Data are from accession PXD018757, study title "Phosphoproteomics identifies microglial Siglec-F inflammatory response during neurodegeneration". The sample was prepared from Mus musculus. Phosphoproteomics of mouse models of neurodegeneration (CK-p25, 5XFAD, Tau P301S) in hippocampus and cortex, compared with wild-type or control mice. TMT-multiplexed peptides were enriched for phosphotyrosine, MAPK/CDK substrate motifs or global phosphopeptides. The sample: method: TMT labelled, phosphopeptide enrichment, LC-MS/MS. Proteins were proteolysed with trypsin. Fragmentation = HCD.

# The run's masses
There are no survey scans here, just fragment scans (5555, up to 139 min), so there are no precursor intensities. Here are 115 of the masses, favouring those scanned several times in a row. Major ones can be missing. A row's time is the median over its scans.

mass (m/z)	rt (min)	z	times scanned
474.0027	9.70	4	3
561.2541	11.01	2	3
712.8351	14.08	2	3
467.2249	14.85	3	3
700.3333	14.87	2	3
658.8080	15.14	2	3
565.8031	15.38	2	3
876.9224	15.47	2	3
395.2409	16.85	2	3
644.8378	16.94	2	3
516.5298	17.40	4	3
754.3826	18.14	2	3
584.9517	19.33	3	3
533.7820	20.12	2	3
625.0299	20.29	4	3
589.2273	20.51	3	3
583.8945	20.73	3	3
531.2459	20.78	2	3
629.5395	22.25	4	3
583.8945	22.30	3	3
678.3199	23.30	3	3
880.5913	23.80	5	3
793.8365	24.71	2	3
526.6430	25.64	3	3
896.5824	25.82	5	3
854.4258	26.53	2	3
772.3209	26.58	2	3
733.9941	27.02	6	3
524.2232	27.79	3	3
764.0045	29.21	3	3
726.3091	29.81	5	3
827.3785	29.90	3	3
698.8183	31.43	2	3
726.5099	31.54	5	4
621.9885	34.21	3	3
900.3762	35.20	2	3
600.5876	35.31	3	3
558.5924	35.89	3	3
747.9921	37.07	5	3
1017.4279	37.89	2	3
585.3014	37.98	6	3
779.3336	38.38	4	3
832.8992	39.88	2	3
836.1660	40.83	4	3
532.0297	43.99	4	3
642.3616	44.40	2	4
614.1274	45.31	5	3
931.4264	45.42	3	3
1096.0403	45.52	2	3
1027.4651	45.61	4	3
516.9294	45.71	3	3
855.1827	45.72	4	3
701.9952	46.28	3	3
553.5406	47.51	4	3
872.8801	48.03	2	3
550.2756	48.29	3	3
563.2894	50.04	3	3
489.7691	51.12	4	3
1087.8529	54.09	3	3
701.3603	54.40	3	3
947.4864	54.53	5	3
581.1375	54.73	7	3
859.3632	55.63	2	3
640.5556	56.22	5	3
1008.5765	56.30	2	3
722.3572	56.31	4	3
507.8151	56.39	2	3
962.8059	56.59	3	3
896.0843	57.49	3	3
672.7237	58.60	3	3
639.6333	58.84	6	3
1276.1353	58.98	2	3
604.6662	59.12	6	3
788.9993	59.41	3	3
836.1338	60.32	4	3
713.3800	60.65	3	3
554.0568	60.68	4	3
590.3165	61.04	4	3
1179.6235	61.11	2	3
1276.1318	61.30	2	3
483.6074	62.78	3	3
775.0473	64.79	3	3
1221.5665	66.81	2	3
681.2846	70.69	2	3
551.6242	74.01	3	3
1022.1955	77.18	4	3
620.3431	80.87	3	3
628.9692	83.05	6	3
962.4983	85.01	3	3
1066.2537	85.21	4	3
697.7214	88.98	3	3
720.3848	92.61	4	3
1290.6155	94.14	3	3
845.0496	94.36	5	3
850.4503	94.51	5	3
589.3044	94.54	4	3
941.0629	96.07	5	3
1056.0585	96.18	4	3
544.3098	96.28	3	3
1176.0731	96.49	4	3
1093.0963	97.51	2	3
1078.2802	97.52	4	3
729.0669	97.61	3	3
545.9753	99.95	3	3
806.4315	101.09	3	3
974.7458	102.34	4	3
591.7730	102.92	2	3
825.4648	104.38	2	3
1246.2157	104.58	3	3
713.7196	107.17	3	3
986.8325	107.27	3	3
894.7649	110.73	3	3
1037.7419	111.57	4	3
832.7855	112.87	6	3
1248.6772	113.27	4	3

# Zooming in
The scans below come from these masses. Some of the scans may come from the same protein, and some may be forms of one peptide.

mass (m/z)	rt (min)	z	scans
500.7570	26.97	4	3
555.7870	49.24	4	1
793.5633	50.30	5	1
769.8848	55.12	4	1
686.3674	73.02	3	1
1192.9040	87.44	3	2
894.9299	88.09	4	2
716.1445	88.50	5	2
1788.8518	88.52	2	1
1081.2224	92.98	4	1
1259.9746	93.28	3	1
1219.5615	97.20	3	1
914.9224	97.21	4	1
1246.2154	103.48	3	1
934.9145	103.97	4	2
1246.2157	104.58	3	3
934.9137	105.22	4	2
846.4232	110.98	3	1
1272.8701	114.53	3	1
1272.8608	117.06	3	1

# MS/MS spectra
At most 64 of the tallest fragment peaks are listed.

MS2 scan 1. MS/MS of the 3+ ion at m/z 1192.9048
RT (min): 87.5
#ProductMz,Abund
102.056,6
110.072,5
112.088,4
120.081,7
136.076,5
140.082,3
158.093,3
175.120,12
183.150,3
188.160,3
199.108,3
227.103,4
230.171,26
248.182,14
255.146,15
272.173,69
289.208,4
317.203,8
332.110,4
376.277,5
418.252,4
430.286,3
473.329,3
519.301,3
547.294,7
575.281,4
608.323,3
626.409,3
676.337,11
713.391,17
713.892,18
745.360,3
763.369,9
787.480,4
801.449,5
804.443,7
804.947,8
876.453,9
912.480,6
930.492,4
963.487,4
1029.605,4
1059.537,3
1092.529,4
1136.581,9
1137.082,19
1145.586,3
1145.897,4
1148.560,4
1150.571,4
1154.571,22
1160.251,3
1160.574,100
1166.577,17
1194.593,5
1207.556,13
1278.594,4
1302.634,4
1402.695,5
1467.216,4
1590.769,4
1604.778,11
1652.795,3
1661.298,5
Likeliest peptide: (+229.16)-STEESLSEDAFTESELS(+79.97)PIREELLSSEPR (95%)
Peak labels: 102.056 [imm E] | 112.088 [imm R-NH3] | 120.081 [imm F] | 158.093 [y1-NH3] | 175.120 [y1] | 199.108 [int EP-CO] | 227.103 [int EP] | 230.171 [whole tag] | 255.146 [y2-NH3] | 272.173 [y2] | 289.208 [a1] | 317.203 [b1] | 332.110 [int SED] | 418.252 [b2] | 519.301 [a3] | 547.294 [b3] | 575.281 [y5] | 608.323 [y10^2+] | 676.337 [b4] | 713.391 [y12^2+] | 713.892 [y12^2+ M+1] | 745.360 [b5-H2O] | 763.369 [b5] | 801.449 [y7] | 804.443 [y14-H3PO4^2+] | 804.947 [y14-H3PO4^2+ M+1] | 876.453 [b6] | 912.480 [y8-H2O] | 930.492 [y8] | 963.487 [b7] | 1059.537 [y9] | 1092.529 [b8] | 1136.581 [y20-H3PO4^2+] | 1137.082 [y20-H3PO4^2+ M+1] | 1207.556 [b9] | 1278.594 [b10] | 1652.795 [b28-H3PO4^2+]

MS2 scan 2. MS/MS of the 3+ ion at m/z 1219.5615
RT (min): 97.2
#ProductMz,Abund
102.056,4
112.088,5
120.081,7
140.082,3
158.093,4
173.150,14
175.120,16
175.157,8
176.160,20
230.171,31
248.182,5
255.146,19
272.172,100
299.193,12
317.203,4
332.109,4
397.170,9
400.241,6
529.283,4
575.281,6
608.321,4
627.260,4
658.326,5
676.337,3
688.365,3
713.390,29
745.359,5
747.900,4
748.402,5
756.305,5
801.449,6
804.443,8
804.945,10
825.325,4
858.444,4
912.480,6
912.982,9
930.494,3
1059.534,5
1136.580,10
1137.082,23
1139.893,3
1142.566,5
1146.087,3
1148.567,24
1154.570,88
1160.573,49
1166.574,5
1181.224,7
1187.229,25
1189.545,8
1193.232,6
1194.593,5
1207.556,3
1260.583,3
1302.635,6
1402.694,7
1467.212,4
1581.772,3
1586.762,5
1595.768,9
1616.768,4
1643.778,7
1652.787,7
Relative to scan 1, the neutral mass is about 79.97 Da heavier. Recurring here: that scan's y1, y2, y5, y7, y8, y9, y10^2+ and y12^2+. Shifted by that mass: scan 1's b3 to 627.260, b4 to 756.305.
Likeliest peptide: (+229.16)-ST(+79.97)EESLSEDAFTESELS(+79.97)PIREELLSSEPR (55%); or (+229.16)-S(+79.97)TEESLSEDAFTESELS(+79.97)PIREELLSSEPR (45%)
Peak labels (best match): 102.056 [imm E] | 112.088 [imm R-NH3] | 120.081 [imm F] | 158.093 [y1-NH3] | 175.120 [y1] | 230.171 [whole tag] | 255.146 [y2-NH3] | 272.172 [y2] | 317.203 [b1] | 332.109 [int SED] | 400.241 [b2-H3PO4] | 529.283 [b3-H3PO4] | 575.281 [y5] | 608.321 [y10^2+] | 627.260 [b3] | 658.326 [b4-H3PO4] | 688.365 [y6] | 713.390 [y12^2+] | 745.359 [b5-H3PO4] | 747.900 [y13-H3PO4^2+] | 748.402 [y13-H3PO4^2+ M+1] | 756.305 [b4] | 801.449 [y7] | 804.443 [y14-H3PO4^2+] | 804.945 [y14-H3PO4^2+ M+1] | 825.325 [b5-H2O] | 858.444 [b6-H3PO4] | 912.480 [y8-H2O] | 930.494 [y8] | 1059.534 [y9] | 1136.580 [y20-H3PO4^2+] | 1137.082 [y20-H3PO4^2+ M+1] | 1189.545 [b9-H3PO4] | 1260.583 [b10-H3PO4]

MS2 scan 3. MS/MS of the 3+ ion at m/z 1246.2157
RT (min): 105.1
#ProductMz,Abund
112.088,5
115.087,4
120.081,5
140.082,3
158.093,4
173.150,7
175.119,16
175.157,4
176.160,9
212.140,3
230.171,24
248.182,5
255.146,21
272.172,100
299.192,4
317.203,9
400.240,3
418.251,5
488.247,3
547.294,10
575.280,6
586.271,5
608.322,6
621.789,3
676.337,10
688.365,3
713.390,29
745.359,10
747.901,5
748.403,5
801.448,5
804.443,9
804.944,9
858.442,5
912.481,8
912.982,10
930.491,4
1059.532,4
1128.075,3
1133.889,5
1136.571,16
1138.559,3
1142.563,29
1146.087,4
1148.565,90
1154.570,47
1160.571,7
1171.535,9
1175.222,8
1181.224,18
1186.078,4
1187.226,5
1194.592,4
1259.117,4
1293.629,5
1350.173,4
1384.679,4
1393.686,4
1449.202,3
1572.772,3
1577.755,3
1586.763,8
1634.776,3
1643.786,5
Compared with scan 1, the neutral mass is about 159.93 Da heavier. The peaks in common include that scan's y1, y2, y5, y7, y8, y9, y10^2+ and y12^2+.
Likeliest peptide: (+229.16)-STEES(+79.97)LS(+79.97)EDAFTESELS(+79.97)PIREELLSSEPR (90%); or (+229.16)-STEES(+79.97)LSEDAFT(+79.97)ESELS(+79.97)PIREELLSSEPR (5%)
Peak labels (best match): 112.088 [imm R-NH3] | 120.081 [imm F] | 158.093 [y1-NH3] | 175.119 [y1] | 230.171 [whole tag] | 255.146 [y2-NH3] | 272.172 [y2] | 317.203 [b1] | 400.240 [b2-H2O] | 418.251 [b2] | 488.247 [y4] | 547.294 [b3] | 575.280 [y5] | 608.322 [y10^2+] | 676.337 [b4] | 688.365 [y6] | 713.390 [y12^2+] | 745.359 [b5-H3PO4] | 747.901 [y13-H3PO4^2+] | 748.403 [y13-H3PO4^2+ M+1] | 801.448 [y7] | 804.443 [y14-H3PO4^2+] | 804.944 [y14-H3PO4^2+ M+1] | 858.442 [b6-H3PO4] | 912.481 [y8-H2O] | 930.491 [y8] | 1059.532 [y9] | 1136.571 [y20-H3PO4^2+]

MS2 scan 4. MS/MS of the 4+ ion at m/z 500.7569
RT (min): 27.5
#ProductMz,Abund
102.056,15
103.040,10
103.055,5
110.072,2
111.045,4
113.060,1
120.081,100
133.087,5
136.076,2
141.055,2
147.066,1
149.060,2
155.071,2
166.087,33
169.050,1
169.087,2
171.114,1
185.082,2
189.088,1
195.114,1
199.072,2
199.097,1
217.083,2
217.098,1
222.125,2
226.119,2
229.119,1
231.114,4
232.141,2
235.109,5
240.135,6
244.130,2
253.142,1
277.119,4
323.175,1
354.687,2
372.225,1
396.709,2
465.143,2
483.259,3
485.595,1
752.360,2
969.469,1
Likeliest peptide: unknown

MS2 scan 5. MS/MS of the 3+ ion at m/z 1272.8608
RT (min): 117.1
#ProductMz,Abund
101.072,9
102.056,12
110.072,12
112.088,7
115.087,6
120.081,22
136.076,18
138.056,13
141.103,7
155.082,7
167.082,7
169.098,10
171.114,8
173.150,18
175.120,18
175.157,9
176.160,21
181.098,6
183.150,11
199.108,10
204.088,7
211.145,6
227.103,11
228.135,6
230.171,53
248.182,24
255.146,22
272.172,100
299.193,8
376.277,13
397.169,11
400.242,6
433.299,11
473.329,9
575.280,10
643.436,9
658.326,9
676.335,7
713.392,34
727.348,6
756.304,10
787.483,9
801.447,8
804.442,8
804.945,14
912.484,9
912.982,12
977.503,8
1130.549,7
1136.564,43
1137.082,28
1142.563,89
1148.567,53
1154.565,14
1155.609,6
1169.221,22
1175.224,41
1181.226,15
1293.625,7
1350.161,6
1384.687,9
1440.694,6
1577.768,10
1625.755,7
Likeliest peptide: (+229.16)-S(+79.97)TEES(+79.97)LS(+79.97)EDAFTESELS(+79.97)PIREELLSSEPR (45%); or (+229.16)-S(+79.97)TEES(+79.97)LSEDAFT(+79.97)ESELS(+79.97)PIREELLSSEPR (15%); or (+229.16)-S(+79.97)TEESLS(+79.97)EDAFT(+79.97)ESELS(+79.97)PIREELLSSEPR (5%); or (+229.16)-S(+79.97)TEES(+79.97)LSEDAFTES(+79.97)ELS(+79.97)PIREELLSSEPR (5%)
Peak labels (best match): 102.056 [imm E] | 112.088 [imm R-NH3] | 120.081 [imm F] | 175.120 [y1] | 230.171 [whole tag] | 255.146 [y2-NH3] | 272.172 [y2] | 397.169 [b1] | 400.242 [b2-H3PO4] | 575.280 [y5] | 658.326 [b4-H3PO4] | 713.392 [y12^2+] | 756.304 [b4] | 801.447 [y7] | 804.442 [y14-H3PO4^2+] | 804.945 [y14-H3PO4^2+ M+1] | 912.484 [y8-H2O]

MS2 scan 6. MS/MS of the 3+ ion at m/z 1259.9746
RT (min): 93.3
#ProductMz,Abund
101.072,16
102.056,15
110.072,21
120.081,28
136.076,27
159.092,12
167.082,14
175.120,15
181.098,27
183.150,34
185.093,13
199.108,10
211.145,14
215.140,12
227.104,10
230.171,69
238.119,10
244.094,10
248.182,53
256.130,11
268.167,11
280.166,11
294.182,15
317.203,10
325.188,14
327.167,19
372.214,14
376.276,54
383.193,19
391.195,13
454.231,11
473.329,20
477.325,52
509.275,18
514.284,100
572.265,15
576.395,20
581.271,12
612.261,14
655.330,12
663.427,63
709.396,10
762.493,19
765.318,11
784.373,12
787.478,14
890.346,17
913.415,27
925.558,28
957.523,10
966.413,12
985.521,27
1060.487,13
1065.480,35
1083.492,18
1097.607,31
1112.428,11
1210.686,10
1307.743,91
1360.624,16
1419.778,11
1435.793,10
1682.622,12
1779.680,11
Likeliest peptide: (+229.16)-SNT(+79.97)PTSSVPSAAVT(+79.97)PLNESLQPLGDYVSVTK(+229.16) (65%); or (+229.16)-SNT(+79.97)PTSSVPSAAVTPLNES(+79.97)LQPLGDYVSVTK(+229.16) (10%); or (+229.16)-SNT(+79.97)PTSSVPS(+79.97)AAVTPLNESLQPLGDYVSVTK(+229.16) (10%)
Peak labels (best match): 101.072 [imm Q] | 102.056 [imm E] | 136.076 [imm Y] | 167.082 [int PS-H2O] | 181.098 [int PT-H2O] | 183.150 [int PL-CO] | 185.093 [int PS] | 199.108 [int PT] | 211.145 [int PL] | 230.171 [whole tag] | 238.119 [int PSA-H2O] | 244.094 [int NE] | 256.130 [int PSA] | 268.167 [int PLG] | 317.203 [b1] | 325.188 [int PLN] | 327.167 [int PSAA] | 376.276 [y1] | 383.193 [int PLGD] | 454.231 [int PLNE] | 477.325 [y2] | 514.284 [b3-H3PO4] | 576.395 [y3] | 612.261 [b3] | 663.427 [y4] | 709.396 [y11-H2O^2+] | 762.493 [y5] | 925.558 [y6] | 966.413 [b7-H2O] | 985.521 [b8-H3PO4] | 1065.480 [b8-H2O] | 1083.492 [b8] | 1097.607 [y8] | 1210.686 [y9] | 1307.743 [y10] | 1435.793 [y11]

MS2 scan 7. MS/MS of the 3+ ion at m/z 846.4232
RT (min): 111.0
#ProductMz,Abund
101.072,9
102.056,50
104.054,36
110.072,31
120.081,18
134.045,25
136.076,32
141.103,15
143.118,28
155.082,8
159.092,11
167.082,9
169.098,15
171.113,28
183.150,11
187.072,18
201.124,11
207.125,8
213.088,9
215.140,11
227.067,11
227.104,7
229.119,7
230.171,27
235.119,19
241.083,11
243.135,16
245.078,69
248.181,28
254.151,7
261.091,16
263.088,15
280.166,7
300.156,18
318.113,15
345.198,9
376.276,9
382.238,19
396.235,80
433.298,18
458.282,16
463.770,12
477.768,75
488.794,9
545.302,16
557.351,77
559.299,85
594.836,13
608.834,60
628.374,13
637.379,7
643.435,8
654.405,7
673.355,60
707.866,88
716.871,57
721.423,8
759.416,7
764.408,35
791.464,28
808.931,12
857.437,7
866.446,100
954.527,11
Likeliest peptide: (+229.16)-DLVPHYYVESIADLMEGLED (99%)
Peak labels: 102.056 [imm E] | 104.054 [imm M] | 110.072 [imm H] | 134.045 [y1] | 136.076 [imm Y] | 143.118 [int GL-CO] | 171.113 [int GL] | 187.072 [int AD] | 201.124 [int SI] | 207.125 [int PH-CO] | 215.140 [int LE-CO] | 229.119 [int VE] | 230.171 [whole tag] | 235.119 [int PH] | 243.135 [int LE] | 245.078 [y2-H2O] | 261.091 [int ME] | 263.088 [y2] | 300.156 [int IAD] | 318.113 [int MEG] | 345.198 [b1] | 396.235 [b5^2+] | 458.282 [b2] | 477.768 [b6^2+] | 557.351 [b3] | 559.299 [b7^2+] | 608.834 [b8^2+] | 654.405 [b4] | 673.355 [b9^2+] | 707.866 [b10-H2O^2+] | 716.871 [b10^2+] | 764.408 [b11-H2O^2+] | 791.464 [b5] | 808.931 [b12^2+] | 857.437 [b13-H2O^2+] | 866.446 [b13^2+] | 954.527 [b6]

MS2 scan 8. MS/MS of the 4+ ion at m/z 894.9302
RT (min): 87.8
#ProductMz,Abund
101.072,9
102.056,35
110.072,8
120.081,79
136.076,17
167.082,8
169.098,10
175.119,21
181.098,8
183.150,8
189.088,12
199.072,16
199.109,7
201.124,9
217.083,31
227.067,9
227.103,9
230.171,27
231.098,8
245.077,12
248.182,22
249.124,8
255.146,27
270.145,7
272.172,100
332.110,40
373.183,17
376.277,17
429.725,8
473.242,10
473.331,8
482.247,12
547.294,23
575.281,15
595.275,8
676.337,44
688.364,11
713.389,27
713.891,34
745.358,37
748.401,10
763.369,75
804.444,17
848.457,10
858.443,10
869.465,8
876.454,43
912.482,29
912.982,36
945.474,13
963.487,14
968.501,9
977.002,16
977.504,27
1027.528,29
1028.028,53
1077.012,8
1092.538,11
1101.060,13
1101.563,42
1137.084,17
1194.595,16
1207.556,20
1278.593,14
Same neutral mass as scan 1, in a different charge state and at about the same time. Recurring here: that scan's b7, b8, b9, b10, y1, y2, y5 and y12^2+.
Likeliest peptide: (+229.16)-STEESLSEDAFTESELS(+79.97)PIREELLSSEPR (98%)
Peak labels: 102.056 [imm E] | 120.081 [imm F] | 175.119 [y1] | 189.088 [int ES-CO] | 199.072 [int ES-H2O] | 199.109 [int EP-CO] | 201.124 [int SL] | 217.083 [int ES] | 227.067 [int ED-H2O] | 227.103 [int EP] | 230.171 [whole tag] | 231.098 [int TE] | 245.077 [int ED] | 249.124 [int FT] | 255.146 [y2-NH3] | 272.172 [y2] | 332.110 [int SED] | 547.294 [b3] | 575.281 [y5] | 676.337 [b4] | 688.364 [y6] | 713.389 [y12^2+] | 713.891 [y12^2+ M+1] | 745.358 [b5-H2O] | 763.369 [b5] | 804.444 [y14-H3PO4^2+] | 848.457 [a6] | 858.443 [b6-H2O] | 876.454 [b6] | 912.482 [y8-H2O] | 945.474 [b7-H2O] | 963.487 [b7] | 977.002 [y17-H3PO4^2+] | 977.504 [y17-H3PO4^2+ M+1] | 1027.528 [y18-H3PO4^2+] | 1028.028 [y18-H3PO4^2+ M+1] | 1092.538 [b8] | 1101.060 [y19-H3PO4^2+] | 1207.556 [b9] | 1278.593 [b10]

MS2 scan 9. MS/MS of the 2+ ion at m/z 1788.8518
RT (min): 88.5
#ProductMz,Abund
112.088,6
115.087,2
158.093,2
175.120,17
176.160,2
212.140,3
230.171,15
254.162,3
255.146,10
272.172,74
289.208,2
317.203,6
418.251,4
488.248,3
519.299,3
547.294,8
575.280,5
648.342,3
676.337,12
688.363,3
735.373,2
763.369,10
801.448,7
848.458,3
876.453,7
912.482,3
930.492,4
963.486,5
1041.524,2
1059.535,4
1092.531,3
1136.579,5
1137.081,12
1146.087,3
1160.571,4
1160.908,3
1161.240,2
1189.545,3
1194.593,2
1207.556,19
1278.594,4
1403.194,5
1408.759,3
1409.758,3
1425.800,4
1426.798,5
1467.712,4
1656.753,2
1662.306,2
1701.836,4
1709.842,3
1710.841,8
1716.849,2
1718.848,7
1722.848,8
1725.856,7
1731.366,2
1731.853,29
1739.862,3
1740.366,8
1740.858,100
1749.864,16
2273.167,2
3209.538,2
Same neutral mass as scan 8, at another charge. Shared peaks include scan 8's b7, b8, b9, b10, y1, y2, y5 and y6.
Likeliest peptide: (+229.16)-STEESLSEDAFTESELS(+79.97)PIREELLSSEPR (65%); or (+229.16)-STEESLSEDAFTES(+79.97)ELSPIREELLSSEPR (25%); or (+229.16)-STEESLSEDAFT(+79.97)ESELSPIREELLSSEPR (10%)
Peak labels (best match): 112.088 [imm R-NH3] | 158.093 [y1-NH3] | 175.120 [y1] | 230.171 [whole tag] | 254.162 [y2-H2O] | 255.146 [y2-NH3] | 272.172 [y2] | 289.208 [a1] | 317.203 [b1] | 418.251 [b2] | 488.248 [y4] | 519.299 [a3] | 547.294 [b3] | 575.280 [y5] | 648.342 [a4] | 676.337 [b4] | 688.363 [y6] | 735.373 [a5] | 763.369 [b5] | 801.448 [y7] | 848.458 [a6] | 876.453 [b6] | 912.482 [y8-H2O] | 930.492 [y8] | 963.486 [b7] | 1041.524 [y9-H2O] | 1059.535 [y9] | 1092.531 [b8] | 1136.579 [y20-H3PO4^2+] | 1137.081 [y20-H3PO4^2+ M+1] | 1189.545 [b9-H2O] | 1207.556 [b9] | 1278.594 [b10] | 1408.759 [y12-NH3] | 1409.758 [y12-NH3 M+1] | 1739.862 [precursor-H3PO4^2+] | 1740.366 [precursor-H3PO4^2+ M+1]

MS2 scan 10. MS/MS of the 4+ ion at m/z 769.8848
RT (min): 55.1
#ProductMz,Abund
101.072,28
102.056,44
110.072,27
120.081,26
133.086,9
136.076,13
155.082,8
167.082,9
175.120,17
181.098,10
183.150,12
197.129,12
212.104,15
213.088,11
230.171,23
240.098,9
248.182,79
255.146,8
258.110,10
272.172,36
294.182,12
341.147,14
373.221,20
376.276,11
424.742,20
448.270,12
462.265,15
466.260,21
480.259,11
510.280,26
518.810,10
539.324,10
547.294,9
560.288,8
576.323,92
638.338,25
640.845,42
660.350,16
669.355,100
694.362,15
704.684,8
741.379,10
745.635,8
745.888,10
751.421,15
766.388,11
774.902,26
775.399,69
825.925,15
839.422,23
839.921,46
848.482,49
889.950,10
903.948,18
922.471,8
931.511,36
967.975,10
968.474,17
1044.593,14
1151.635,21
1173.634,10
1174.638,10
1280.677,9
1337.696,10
Likeliest peptide: no peptide assigned

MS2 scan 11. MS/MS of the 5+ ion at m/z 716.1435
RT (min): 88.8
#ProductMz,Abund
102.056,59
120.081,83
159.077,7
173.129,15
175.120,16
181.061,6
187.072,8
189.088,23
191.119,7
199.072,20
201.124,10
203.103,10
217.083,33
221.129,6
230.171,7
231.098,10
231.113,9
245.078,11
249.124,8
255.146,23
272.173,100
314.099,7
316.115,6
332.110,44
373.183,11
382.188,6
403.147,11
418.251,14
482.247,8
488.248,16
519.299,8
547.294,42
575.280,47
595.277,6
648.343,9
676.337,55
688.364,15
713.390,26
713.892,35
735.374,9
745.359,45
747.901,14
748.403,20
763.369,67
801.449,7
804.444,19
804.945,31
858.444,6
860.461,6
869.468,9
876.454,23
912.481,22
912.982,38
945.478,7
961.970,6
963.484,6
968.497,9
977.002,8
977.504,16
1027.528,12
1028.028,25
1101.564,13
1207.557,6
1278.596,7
The same neutral mass as scan 8, in a different charge state. Shared peaks include that scan's b7, b9, b10, y1, y2, y5, y6 and y12^2+.
Likeliest peptide: (+229.16)-STEESLSEDAFTESELS(+79.97)PIREELLSSEPR (99%)
Peak labels: 102.056 [imm E] | 120.081 [imm F] | 159.077 [int DA-CO] | 173.129 [int SL-CO] | 175.120 [y1] | 187.072 [int DA] | 189.088 [int ES-CO] | 199.072 [int ES-H2O] | 201.124 [int SL] | 203.103 [int TE-CO] | 217.083 [int ES] | 221.129 [int FT-CO] | 230.171 [whole tag] | 231.098 [int TE] | 231.113 [int FT-H2O] | 245.078 [int ED] | 249.124 [int FT] | 255.146 [y2-NH3] | 272.173 [y2] | 314.099 [int SED-H2O] | 316.115 [int EDA] | 332.110 [int SED] | 403.147 [int SEDA] | 418.251 [b2] | 488.248 [y4] | 519.299 [a3] | 547.294 [b3] | 575.280 [y5] | 648.343 [a4] | 676.337 [b4] | 688.364 [y6] | 713.390 [y12^2+] | 713.892 [y12^2+ M+1] | 735.374 [a5] | 745.359 [b5-H2O] | 747.901 [y13-H3PO4^2+] | 748.403 [y13-H3PO4^2+ M+1] | 763.369 [b5] | 801.449 [y7] | 804.444 [y14-H3PO4^2+] | 804.945 [y14-H3PO4^2+ M+1] | 858.444 [b6-H2O] | 876.454 [b6] | 912.481 [y8-H2O] | 945.478 [b7-H2O] | 963.484 [b7] | 977.002 [y17-H3PO4^2+] | 977.504 [y17-H3PO4^2+ M+1] | 1027.528 [y18-H3PO4^2+] | 1028.028 [y18-H3PO4^2+ M+1] | 1207.557 [b9] | 1278.596 [b10]

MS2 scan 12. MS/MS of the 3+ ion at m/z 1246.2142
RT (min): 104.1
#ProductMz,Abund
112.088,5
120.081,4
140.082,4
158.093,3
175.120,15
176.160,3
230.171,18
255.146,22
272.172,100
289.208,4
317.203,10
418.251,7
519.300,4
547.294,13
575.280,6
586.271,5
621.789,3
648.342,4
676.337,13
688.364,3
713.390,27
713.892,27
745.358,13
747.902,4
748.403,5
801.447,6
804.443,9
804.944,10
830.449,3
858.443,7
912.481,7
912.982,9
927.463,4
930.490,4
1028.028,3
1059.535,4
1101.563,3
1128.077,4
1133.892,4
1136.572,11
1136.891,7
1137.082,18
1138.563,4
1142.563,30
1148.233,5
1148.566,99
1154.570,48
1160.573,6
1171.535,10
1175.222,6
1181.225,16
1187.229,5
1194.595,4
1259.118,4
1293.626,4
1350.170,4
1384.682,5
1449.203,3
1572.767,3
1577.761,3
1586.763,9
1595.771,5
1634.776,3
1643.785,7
The same precursor as scan 3. Recurring here: that scan's y1, y2, y5, y6, y7, y8, y9 and y12^2+.
Likeliest peptide: (+229.16)-STEES(+79.97)LS(+79.97)EDAFTESELS(+79.97)PIREELLSSEPR (85%); or (+229.16)-STEES(+79.97)LSEDAFT(+79.97)ESELS(+79.97)PIREELLSSEPR (5%)
Peak labels (best match): 112.088 [imm R-NH3] | 120.081 [imm F] | 158.093 [y1-NH3] | 175.120 [y1] | 230.171 [whole tag] | 255.146 [y2-NH3] | 272.172 [y2] | 289.208 [a1] | 317.203 [b1] | 418.251 [b2] | 519.300 [a3] | 547.294 [b3] | 575.280 [y5] | 648.342 [a4] | 676.337 [b4] | 688.364 [y6] | 713.390 [y12^2+] | 713.892 [y12^2+ M+1] | 745.358 [b5-H3PO4] | 747.902 [y13-H3PO4^2+] | 748.403 [y13-H3PO4^2+ M+1] | 801.447 [y7] | 804.443 [y14-H3PO4^2+] | 804.944 [y14-H3PO4^2+ M+1] | 858.443 [b6-H3PO4] | 912.481 [y8-H2O] | 930.490 [y8] | 1059.535 [y9] | 1136.572 [y20-H3PO4^2+] | 1137.082 [y20-H3PO4^2+ M+1]

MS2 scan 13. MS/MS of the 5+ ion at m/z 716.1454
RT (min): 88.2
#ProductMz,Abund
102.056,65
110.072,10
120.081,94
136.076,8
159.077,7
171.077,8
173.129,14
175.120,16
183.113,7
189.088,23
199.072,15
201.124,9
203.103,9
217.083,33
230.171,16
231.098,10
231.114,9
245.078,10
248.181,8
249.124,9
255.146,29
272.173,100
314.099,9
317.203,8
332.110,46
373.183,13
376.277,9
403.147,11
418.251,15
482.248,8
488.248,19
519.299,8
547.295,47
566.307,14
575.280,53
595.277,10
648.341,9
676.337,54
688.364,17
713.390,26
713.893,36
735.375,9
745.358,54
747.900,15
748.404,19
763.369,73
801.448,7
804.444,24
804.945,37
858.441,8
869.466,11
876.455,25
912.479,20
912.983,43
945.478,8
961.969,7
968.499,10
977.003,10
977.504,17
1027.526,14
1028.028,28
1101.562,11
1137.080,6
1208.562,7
The same neutral mass as scan 8, at another charge and at about the same time. Shared peaks include that scan's b4, b5, b6, y1, y2, y5, y6 and y12^2+.
Likeliest peptide: (+229.16)-STEESLSEDAFTESELS(+79.97)PIREELLSSEPR (99%)
Peak labels: 102.056 [imm E] | 120.081 [imm F] | 173.129 [int SL-CO] | 175.120 [y1] | 183.113 [int SL-H2O] | 189.088 [int ES-CO] | 199.072 [int ES-H2O] | 201.124 [int SL] | 203.103 [int TE-CO] | 217.083 [int ES] | 230.171 [whole tag] | 231.098 [int TE] | 231.114 [int FT-H2O] | 245.078 [int ED] | 249.124 [int FT] | 255.146 [y2-NH3] | 272.173 [y2] | 314.099 [int SED-H2O] | 317.203 [b1] | 332.110 [int SED] | 403.147 [int SEDA] | 418.251 [b2] | 488.248 [y4] | 519.299 [a3] | 547.295 [b3] | 575.280 [y5] | 648.341 [a4] | 676.337 [b4] | 688.364 [y6] | 713.390 [y12^2+] | 713.893 [y12^2+ M+1] | 735.375 [a5] | 745.358 [b5-H2O] | 747.900 [y13-H3PO4^2+] | 748.404 [y13-H3PO4^2+ M+1] | 763.369 [b5] | 801.448 [y7] | 804.444 [y14-H3PO4^2+] | 804.945 [y14-H3PO4^2+ M+1] | 858.441 [b6-H2O] | 876.455 [b6] | 912.479 [y8-H2O] | 945.478 [b7-H2O] | 977.003 [y17-H3PO4^2+] | 977.504 [y17-H3PO4^2+ M+1] | 1027.526 [y18-H3PO4^2+] | 1028.028 [y18-H3PO4^2+ M+1]

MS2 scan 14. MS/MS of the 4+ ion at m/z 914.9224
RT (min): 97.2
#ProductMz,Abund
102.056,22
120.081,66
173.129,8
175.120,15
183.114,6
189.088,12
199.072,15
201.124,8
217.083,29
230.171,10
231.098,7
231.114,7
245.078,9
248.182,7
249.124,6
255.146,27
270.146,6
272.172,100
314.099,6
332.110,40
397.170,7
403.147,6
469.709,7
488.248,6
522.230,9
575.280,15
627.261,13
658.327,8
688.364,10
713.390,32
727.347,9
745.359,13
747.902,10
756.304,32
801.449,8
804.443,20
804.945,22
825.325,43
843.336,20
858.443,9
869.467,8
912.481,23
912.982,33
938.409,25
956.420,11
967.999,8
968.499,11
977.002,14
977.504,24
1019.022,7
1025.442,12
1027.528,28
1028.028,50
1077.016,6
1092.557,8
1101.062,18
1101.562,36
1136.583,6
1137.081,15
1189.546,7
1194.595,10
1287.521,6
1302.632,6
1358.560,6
Relative to scan 12, this peptide measures about 79.96 Da lighter. Recurring here: that scan's y1, y2, y5, y6, y7 and y12^2+.
Likeliest peptide: (+229.16)-S(+79.97)TEESLSEDAFTESELS(+79.97)PIREELLSSEPR (90%); or (+229.16)-ST(+79.97)EESLSEDAFTESELS(+79.97)PIREELLSSEPR (5%)
Peak labels (best match): 102.056 [imm E] | 120.081 [imm F] | 173.129 [int SL-CO] | 175.120 [y1] | 183.114 [int SL-H2O] | 189.088 [int ES-CO] | 199.072 [int ES-H2O] | 201.124 [int SL] | 217.083 [int ES] | 230.171 [whole tag] | 231.098 [int TE] | 231.114 [int FT-H2O] | 245.078 [int ED] | 249.124 [int FT] | 255.146 [y2-NH3] | 272.172 [y2] | 314.099 [int SED-H2O] | 332.110 [int SED] | 397.170 [b1] | 403.147 [int SEDA] | 488.248 [y4] | 575.280 [y5] | 627.261 [b3] | 658.327 [b4-H3PO4] | 688.364 [y6] | 713.390 [y12^2+] | 745.359 [b5-H3PO4] | 747.902 [y13-H3PO4^2+] | 756.304 [b4] | 801.449 [y7] | 804.443 [y14-H3PO4^2+] | 804.945 [y14-H3PO4^2+ M+1] | 825.325 [b5-H2O] | 843.336 [b5] | 858.443 [b6-H3PO4] | 912.481 [y8-H2O] | 938.409 [b6-H2O] | 956.420 [b6] | 977.002 [y17-H3PO4^2+] | 977.504 [y17-H3PO4^2+ M+1] | 1025.442 [b7-H2O] | 1027.528 [y18-H3PO4^2+] | 1028.028 [y18-H3PO4^2+ M+1] | 1101.062 [y19-H3PO4^2+] | 1101.562 [y19-H3PO4^2+ M+1] | 1136.583 [y20-H3PO4^2+] | 1137.081 [y20-H3PO4^2+ M+1] | 1189.546 [b9-H3PO4] | 1287.521 [b9] | 1358.560 [b10]

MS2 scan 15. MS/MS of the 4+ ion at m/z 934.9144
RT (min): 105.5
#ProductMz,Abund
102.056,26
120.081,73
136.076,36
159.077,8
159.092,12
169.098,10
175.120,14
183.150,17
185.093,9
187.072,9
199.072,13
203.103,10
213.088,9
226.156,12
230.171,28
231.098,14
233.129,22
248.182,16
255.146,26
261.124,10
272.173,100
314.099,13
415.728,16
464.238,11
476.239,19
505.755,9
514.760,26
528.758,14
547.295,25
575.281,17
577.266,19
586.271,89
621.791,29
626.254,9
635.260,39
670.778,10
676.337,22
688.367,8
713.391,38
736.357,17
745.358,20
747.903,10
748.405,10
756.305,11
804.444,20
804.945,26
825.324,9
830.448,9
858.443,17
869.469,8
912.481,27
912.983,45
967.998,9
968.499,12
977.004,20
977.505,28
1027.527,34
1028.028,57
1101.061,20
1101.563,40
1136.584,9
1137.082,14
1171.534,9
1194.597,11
The same neutral mass as scan 3, at another charge and at about the same time. Recurring here: that scan's b3, b4, y1, y2, y5, y6 and y12^2+.
Likeliest peptide: (+229.16)-STEES(+79.97)LS(+79.97)EDAFTESELS(+79.97)PIREELLSSEPR (95%)
Peak labels: 102.056 [imm E] | 120.081 [imm F] | 175.120 [y1] | 230.171 [whole tag] | 255.146 [y2-NH3] | 272.173 [y2] | 547.295 [b3] | 575.281 [y5] | 676.337 [b4] | 688.367 [y6] | 713.391 [y12^2+] | 745.358 [b5-H3PO4] | 747.903 [y13-H3PO4^2+] | 748.405 [y13-H3PO4^2+ M+1] | 804.444 [y14-H3PO4^2+] | 804.945 [y14-H3PO4^2+ M+1] | 825.324 [b5-H2O] | 858.443 [b6-H3PO4] | 912.481 [y8-H2O] | 977.004 [y17-H3PO4^2+] | 977.505 [y17-H3PO4^2+ M+1] | 1027.527 [y18-H3PO4^2+] | 1028.028 [y18-H3PO4^2+ M+1] | 1101.061 [y19-H3PO4^2+] | 1101.563 [y19-H3PO4^2+ M+1] | 1136.584 [y20-H3PO4^2+] | 1137.082 [y20-H3PO4^2+ M+1]

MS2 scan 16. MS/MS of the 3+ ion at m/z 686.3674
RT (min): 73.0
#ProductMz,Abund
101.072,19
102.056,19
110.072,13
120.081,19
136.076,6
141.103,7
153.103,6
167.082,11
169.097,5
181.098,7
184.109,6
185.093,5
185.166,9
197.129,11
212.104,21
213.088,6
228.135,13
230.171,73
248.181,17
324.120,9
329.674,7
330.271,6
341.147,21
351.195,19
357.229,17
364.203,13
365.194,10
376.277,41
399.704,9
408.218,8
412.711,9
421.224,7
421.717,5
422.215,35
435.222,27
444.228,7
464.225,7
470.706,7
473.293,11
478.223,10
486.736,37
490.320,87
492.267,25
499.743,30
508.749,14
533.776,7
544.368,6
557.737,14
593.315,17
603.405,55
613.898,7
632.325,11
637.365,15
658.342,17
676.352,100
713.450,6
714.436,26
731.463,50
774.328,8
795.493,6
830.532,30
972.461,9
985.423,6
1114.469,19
Likeliest peptide: (+229.16)-FDTT(+79.97)PNELVQLNK(+229.16) (98%)
Peak labels: 101.072 [imm Q] | 102.056 [imm E] | 120.081 [imm F] | 184.109 [int PN-CO] | 212.104 [int PN] | 228.135 [int VQ] | 230.171 [whole tag] | 341.147 [int PNE] | 376.277 [y1] | 473.293 [y2-NH3] | 490.320 [y2] | 492.267 [b2] | 593.315 [b3] | 603.405 [y3] | 676.352 [b4-H3PO4] | 713.450 [y4-H2O] | 714.436 [y4-NH3] | 731.463 [y4] | 774.328 [b4] | 830.532 [y5] | 985.423 [b6] | 1114.469 [b7]

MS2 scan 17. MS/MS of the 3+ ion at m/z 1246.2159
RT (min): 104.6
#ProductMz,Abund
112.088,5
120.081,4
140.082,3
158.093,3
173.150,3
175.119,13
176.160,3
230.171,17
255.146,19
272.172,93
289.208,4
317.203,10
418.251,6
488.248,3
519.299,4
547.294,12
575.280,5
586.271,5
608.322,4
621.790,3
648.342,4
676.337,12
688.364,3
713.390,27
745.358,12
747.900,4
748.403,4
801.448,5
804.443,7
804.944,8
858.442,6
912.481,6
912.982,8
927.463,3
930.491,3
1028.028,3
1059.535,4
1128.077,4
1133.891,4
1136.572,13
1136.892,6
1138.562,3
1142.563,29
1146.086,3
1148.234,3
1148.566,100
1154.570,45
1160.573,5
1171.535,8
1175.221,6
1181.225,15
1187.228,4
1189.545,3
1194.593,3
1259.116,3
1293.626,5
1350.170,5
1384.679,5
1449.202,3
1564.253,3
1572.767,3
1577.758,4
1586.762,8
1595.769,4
Likeliest peptide: (+229.16)-STEES(+79.97)LS(+79.97)EDAFTESELS(+79.97)PIREELLSSEPR (40%); or (+229.16)-STEES(+79.97)LSEDAFT(+79.97)ESELS(+79.97)PIREELLSSEPR (30%); or (+229.16)-STEES(+79.97)LSEDAFTES(+79.97)ELS(+79.97)PIREELLSSEPR (10%); or (+229.16)-STEESLS(+79.97)EDAFT(+79.97)ESELS(+79.97)PIREELLSSEPR (10%)
Peak labels (best match): 112.088 [imm R-NH3] | 120.081 [imm F] | 158.093 [y1-NH3] | 175.119 [y1] | 230.171 [whole tag] | 255.146 [y2-NH3] | 272.172 [y2] | 289.208 [a1] | 317.203 [b1] | 418.251 [b2] | 488.248 [y4] | 519.299 [a3] | 547.294 [b3] | 575.280 [y5] | 608.322 [y10^2+] | 648.342 [a4] | 676.337 [b4] | 688.364 [y6] | 713.390 [y12^2+] | 745.358 [b5-H3PO4] | 747.900 [y13-H3PO4^2+] | 748.403 [y13-H3PO4^2+ M+1] | 801.448 [y7] | 804.443 [y14-H3PO4^2+] | 804.944 [y14-H3PO4^2+ M+1] | 858.442 [b6-H3PO4] | 912.481 [y8-H2O] | 930.491 [y8] | 1059.535 [y9] | 1136.572 [y20-H3PO4^2+]

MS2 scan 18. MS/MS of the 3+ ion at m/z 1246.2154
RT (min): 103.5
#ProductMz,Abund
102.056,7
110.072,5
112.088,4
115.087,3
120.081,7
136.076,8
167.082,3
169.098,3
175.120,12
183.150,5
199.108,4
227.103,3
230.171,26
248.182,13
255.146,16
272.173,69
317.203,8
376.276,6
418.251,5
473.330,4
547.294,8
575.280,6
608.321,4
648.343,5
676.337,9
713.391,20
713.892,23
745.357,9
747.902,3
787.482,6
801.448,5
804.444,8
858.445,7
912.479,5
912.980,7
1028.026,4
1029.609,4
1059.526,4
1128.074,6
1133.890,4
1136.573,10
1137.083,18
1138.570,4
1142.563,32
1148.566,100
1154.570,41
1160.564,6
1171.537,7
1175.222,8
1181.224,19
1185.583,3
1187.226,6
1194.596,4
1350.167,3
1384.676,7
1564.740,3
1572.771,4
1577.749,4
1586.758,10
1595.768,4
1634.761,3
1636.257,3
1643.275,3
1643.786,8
The same precursor as scan 3, but 2 min earlier. Recurring here: that scan's b4, y1, y2, y5, y7, y9, y10^2+ and y12^2+.
Likeliest peptide: (+229.16)-STEES(+79.97)LS(+79.97)EDAFTESELS(+79.97)PIREELLSSEPR (90%)
Peak labels: 102.056 [imm E] | 112.088 [imm R-NH3] | 120.081 [imm F] | 175.120 [y1] | 230.171 [whole tag] | 255.146 [y2-NH3] | 272.173 [y2] | 317.203 [b1] | 418.251 [b2] | 547.294 [b3] | 575.280 [y5] | 608.321 [y10^2+] | 648.343 [a4] | 676.337 [b4] | 713.391 [y12^2+] | 713.892 [y12^2+ M+1] | 745.357 [b5-H3PO4] | 747.902 [y13-H3PO4^2+] | 801.448 [y7] | 804.444 [y14-H3PO4^2+] | 858.445 [b6-H3PO4] | 912.479 [y8-H2O] | 1059.526 [y9] | 1136.573 [y20-H3PO4^2+] | 1137.083 [y20-H3PO4^2+ M+1]

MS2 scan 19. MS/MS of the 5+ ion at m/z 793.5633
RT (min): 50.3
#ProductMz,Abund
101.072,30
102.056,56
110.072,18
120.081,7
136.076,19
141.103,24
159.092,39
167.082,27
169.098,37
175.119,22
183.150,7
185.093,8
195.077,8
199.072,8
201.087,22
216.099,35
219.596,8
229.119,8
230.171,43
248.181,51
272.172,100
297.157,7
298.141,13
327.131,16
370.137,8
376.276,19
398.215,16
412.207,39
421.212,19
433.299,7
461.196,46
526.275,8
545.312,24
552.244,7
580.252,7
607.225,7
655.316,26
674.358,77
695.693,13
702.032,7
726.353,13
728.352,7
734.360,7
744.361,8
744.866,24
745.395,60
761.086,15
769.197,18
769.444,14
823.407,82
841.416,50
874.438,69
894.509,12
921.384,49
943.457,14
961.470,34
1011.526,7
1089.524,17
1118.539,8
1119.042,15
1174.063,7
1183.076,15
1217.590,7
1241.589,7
Likeliest peptide: (+229.16)-VSEEAESQQWDTSK(+229.16)GDQVS(+79.97)QN(+0.98)GLPAEQGS(+79.97)PR (45%); or (+229.16)-VSEEAESQQWDTSK(+229.16)GDQVS(+79.97)QNGLPAEQGS(+79.97)PR at M+1 (15%); or (+229.16)-VSEEAESQQWDTSK(+229.16)GDQ(+0.98)VS(+79.97)QNGLPAEQGS(+79.97)PR (5%); or (+229.16)-VSEEAESQQWDTS(+79.97)K(+229.16)GDQVSQNGLPAEQGS(+79.97)PR at M+1 (5%)
Peak labels (best match): 101.072 [imm Q] | 102.056 [imm E] | 141.103 [int PA-CO] | 159.092 [imm W] | 169.098 [int PA] | 175.119 [y1] | 201.087 [int EA] | 216.099 [int SQ] | 230.171 [whole tag] | 272.172 [y2] | 298.141 [int PAE] | 398.215 [y4-H3PO4] | 412.207 [y8-H3PO4^2+] | 461.196 [y8^2+] | 526.275 [y5-H3PO4] | 545.312 [b3] | 607.225 [y5-NH3] | 655.316 [y6-H3PO4] | 674.358 [b4] | 726.353 [y7-H3PO4] | 745.395 [b5] | 823.407 [y8-H3PO4] | 874.438 [b6] | 921.384 [y8] | 943.457 [b7-H2O] | 961.470 [b7] | 1089.524 [b8] | 1118.539 [b16^2+] | 1119.042 [b16^2+ M+1] | 1174.063 [b17-NH3^2+] | 1217.590 [b9]

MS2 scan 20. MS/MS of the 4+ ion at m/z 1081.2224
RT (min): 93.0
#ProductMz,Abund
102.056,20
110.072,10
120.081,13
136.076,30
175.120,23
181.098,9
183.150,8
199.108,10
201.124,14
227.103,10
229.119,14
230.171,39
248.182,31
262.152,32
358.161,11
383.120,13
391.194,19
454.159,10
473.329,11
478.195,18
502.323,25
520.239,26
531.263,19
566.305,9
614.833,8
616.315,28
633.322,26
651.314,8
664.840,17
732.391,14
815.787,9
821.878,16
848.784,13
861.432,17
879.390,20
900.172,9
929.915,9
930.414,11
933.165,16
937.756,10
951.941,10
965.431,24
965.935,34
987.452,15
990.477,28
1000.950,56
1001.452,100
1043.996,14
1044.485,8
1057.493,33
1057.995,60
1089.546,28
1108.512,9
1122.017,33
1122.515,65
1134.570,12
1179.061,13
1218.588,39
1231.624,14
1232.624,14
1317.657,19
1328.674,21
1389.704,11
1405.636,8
Likeliest peptide: (+229.16)-EGDELGEGERPEDDTAAIELS(+79.97)S(+79.97)DEAVEVEEVIEESR (99%)
Peak labels: 102.056 [imm E] | 175.120 [y1] | 230.171 [whole tag] | 262.152 [y2] | 358.161 [int DEL] | 391.194 [y3] | 520.239 [y4] | 531.263 [b3] | 633.322 [y5] | 651.314 [b10^2+] | 732.391 [y6] | 821.878 [b13^2+] | 861.432 [y7] | 879.390 [b14^2+] | 929.915 [b15^2+] | 930.414 [b15^2+ M+1] | 965.431 [b16^2+] | 965.935 [b16^2+ M+1] | 990.477 [y8] | 1000.950 [b17^2+] | 1001.452 [b17^2+ M+1] | 1057.493 [b18^2+] | 1057.995 [b18^2+ M+1] | 1089.546 [y9] | 1122.017 [b19^2+] | 1122.515 [b19^2+ M+1] | 1218.588 [y10] | 1317.657 [y11]

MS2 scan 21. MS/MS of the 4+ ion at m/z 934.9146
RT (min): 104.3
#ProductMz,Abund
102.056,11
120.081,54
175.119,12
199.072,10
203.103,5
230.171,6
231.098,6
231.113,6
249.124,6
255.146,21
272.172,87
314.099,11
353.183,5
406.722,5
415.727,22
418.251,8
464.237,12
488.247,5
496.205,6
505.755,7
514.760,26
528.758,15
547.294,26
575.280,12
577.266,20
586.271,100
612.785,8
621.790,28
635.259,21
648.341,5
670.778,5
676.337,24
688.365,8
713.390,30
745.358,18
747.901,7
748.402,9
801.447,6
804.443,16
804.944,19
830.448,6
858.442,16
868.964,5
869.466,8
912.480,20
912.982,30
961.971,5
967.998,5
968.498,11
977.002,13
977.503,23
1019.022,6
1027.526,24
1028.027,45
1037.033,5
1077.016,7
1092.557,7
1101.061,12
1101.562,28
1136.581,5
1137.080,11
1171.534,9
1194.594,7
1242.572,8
The same precursor as scan 15. Shared peaks include scan 15's b3, b4, y1, y2, y5, y6 and y12^2+.
Likeliest peptide: (+229.16)-STEES(+79.97)LS(+79.97)EDAFTESELS(+79.97)PIREELLSSEPR (99%)
Peak labels: 102.056 [imm E] | 120.081 [imm F] | 175.119 [y1] | 203.103 [int TE-CO] | 230.171 [whole tag] | 231.098 [int TE] | 231.113 [int FT-H2O] | 249.124 [int FT] | 255.146 [y2-NH3] | 272.172 [y2] | 418.251 [b2] | 488.247 [y4] | 547.294 [b3] | 575.280 [y5] | 648.341 [a4] | 676.337 [b4] | 688.365 [y6] | 713.390 [y12^2+] | 745.358 [b5-H3PO4] | 747.901 [y13-H3PO4^2+] | 748.402 [y13-H3PO4^2+ M+1] | 801.447 [y7] | 804.443 [y14-H3PO4^2+] | 804.944 [y14-H3PO4^2+ M+1] | 858.442 [b6-H3PO4] | 868.964 [y15-H3PO4^2+] | 869.466 [y15-H3PO4^2+ M+1] | 912.480 [y8-H2O] | 977.002 [y17-H3PO4^2+] | 977.503 [y17-H3PO4^2+ M+1] | 1027.526 [y18-H3PO4^2+] | 1028.027 [y18-H3PO4^2+ M+1] | 1101.061 [y19-H3PO4^2+] | 1101.562 [y19-H3PO4^2+ M+1] | 1136.581 [y20-H3PO4^2+] | 1137.080 [y20-H3PO4^2+ M+1]

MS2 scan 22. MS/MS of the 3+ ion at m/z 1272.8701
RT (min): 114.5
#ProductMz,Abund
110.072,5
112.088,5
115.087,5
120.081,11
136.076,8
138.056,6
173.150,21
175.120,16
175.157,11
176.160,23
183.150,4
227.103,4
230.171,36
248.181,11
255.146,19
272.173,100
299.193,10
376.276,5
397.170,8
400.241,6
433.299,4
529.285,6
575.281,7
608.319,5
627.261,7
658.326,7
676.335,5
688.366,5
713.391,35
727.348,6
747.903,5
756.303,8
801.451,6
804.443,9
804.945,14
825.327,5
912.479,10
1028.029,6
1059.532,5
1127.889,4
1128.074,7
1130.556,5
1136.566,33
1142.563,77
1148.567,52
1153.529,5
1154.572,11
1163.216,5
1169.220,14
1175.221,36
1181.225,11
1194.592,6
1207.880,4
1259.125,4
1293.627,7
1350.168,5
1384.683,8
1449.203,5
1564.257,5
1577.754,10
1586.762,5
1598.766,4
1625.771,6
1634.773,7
Compared with scan 21, the neutral mass is about 79.96 Da heavier. Recurring here: scan 21's y1, y2, y5, y6, y7 and y12^2+. Moved by the same mass: that scan's b3 to 627.261, b4 to 756.303.
Likeliest peptide: (+229.16)-S(+79.97)TEES(+79.97)LS(+79.97)EDAFTESELS(+79.97)PIREELLSSEPR (70%); or (+229.16)-ST(+79.97)EES(+79.97)LS(+79.97)EDAFTESELS(+79.97)PIREELLSSEPR (10%); or (+229.16)-S(+79.97)TEES(+79.97)LSEDAFT(+79.97)ESELS(+79.97)PIREELLSSEPR (10%)
Peak labels (best match): 112.088 [imm R-NH3] | 120.081 [imm F] | 175.120 [y1] | 230.171 [whole tag] | 255.146 [y2-NH3] | 272.173 [y2] | 397.170 [b1] | 400.241 [b2-H3PO4] | 529.285 [b3-H3PO4] | 575.281 [y5] | 608.319 [y10^2+] | 627.261 [b3] | 658.326 [b4-H3PO4] | 688.366 [y6] | 713.391 [y12^2+] | 747.903 [y13-H3PO4^2+] | 756.303 [b4] | 801.451 [y7] | 804.443 [y14-H3PO4^2+] | 804.945 [y14-H3PO4^2+ M+1] | 825.327 [b5-H3PO4] | 912.479 [y8-H2O] | 1059.532 [y9]

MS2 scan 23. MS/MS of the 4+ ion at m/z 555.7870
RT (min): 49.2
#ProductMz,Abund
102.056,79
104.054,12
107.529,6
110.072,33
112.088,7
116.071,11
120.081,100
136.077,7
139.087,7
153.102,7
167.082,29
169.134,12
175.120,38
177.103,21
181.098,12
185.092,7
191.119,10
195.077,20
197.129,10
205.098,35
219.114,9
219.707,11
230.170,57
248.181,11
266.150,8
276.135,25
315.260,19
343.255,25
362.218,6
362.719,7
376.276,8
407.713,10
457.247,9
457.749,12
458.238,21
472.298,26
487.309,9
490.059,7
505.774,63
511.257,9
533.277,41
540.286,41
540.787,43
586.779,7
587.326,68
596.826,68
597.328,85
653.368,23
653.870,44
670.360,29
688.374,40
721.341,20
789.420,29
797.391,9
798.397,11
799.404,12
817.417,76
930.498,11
Likeliest peptide: (+229.16)-IEDTEIIS(+79.97)PVAERPGER (99%)
Peak labels: 102.056 [imm E] | 112.088 [imm R-NH3] | 169.134 [int PV-CO] | 175.120 [y1] | 181.098 [y3^2+] | 197.129 [int PV] | 230.170 [whole tag] | 315.260 [a1] | 343.255 [b1] | 407.713 [y7^2+] | 457.247 [y8^2+] | 458.238 [y4] | 472.298 [b2] | 505.774 [y9^2+] | 540.286 [y10-H3PO4^2+] | 540.787 [y10-H3PO4^2+ M+1] | 587.326 [b3] | 596.826 [y11-H3PO4^2+] | 597.328 [y11-H3PO4^2+ M+1] | 653.368 [y12-H3PO4^2+] | 670.360 [b4-H2O] | 688.374 [b4] | 789.420 [a5] | 797.391 [y7-NH3] | 799.404 [b5-H2O] | 817.417 [b5] | 930.498 [b6]

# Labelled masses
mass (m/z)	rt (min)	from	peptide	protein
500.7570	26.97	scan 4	no label	-
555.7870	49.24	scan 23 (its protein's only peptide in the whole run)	(+229.16)-IEDTEIIS(+79.97)PVAERPGER	Lifr (rests on one peptide)
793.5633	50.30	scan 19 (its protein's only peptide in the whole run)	(+229.16)-VSEEAESQQWDTSK(+229.16)GDQVS(+79.97)QN(+0.98)GLPAEQGS(+79.97)PR (only a guess)	Sptbn1, if the peptide is right (rests on one peptide)
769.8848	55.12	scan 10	no label	-
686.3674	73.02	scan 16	(+229.16)-FDTT(+79.97)PNELVQLNK(+229.16)	Oxr1
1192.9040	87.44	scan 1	(+229.16)-STEESLSEDAFTESELS(+79.97)PIREELLSSEPR	Oxr1
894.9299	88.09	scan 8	(+229.16)-STEESLSEDAFTESELS(+79.97)PIREELLSSEPR	Oxr1
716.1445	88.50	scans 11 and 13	(+229.16)-STEESLSEDAFTESELS(+79.97)PIREELLSSEPR	Oxr1
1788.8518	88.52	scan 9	(+229.16)-STEESLSEDAFTESELS(+79.97)PIREELLSSEPR (site uncertain)	Oxr1
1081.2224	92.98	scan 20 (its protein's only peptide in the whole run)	(+229.16)-EGDELGEGERPEDDTAAIELS(+79.97)S(+79.97)DEAVEVEEVIEESR	Cavin1 (rests on one peptide)
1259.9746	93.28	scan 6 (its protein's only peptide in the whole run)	(+229.16)-SNT(+79.97)PTSSVPSAAVT(+79.97)PLNESLQPLGDYVSVTK(+229.16) (site uncertain)	Mapk8ip3 (rests on one peptide)
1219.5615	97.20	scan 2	(+229.16)-ST(+79.97)EESLSEDAFTESELS(+79.97)PIREELLSSEPR (site uncertain)	Oxr1
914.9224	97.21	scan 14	(+229.16)-S(+79.97)TEESLSEDAFTESELS(+79.97)PIREELLSSEPR (site uncertain)	Oxr1
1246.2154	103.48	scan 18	(+229.16)-STEES(+79.97)LS(+79.97)EDAFTESELS(+79.97)PIREELLSSEPR	Oxr1
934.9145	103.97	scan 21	(+229.16)-STEES(+79.97)LS(+79.97)EDAFTESELS(+79.97)PIREELLSSEPR	Oxr1
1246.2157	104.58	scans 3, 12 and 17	(+229.16)-STEES(+79.97)LS(+79.97)EDAFTESELS(+79.97)PIREELLSSEPR (site uncertain)	Oxr1
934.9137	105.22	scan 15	(+229.16)-STEES(+79.97)LS(+79.97)EDAFTESELS(+79.97)PIREELLSSEPR	Oxr1
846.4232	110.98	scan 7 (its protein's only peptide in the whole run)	(+229.16)-DLVPHYYVESIADLMEGLED	Pdxp (rests on one peptide)
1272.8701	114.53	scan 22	(+229.16)-S(+79.97)TEES(+79.97)LS(+79.97)EDAFTESELS(+79.97)PIREELLSSEPR (site uncertain)	Oxr1
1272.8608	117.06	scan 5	(+229.16)-S(+79.97)TEES(+79.97)LS(+79.97)EDAFTESELS(+79.97)PIREELLSSEPR (only a guess)	Oxr1, if the peptide is right

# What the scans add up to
- Scans 1, 2, 3, 8, 9, 11, 12, 13, 14, 15, 16, 17, 18, 21 and 22: 2 peptides of Oxidation resistance protein 1 (Oxr1, Q4KMM3). These scans cover residues 115-127 and 330-358 of its 866 residues. Scan 5 may belong here too.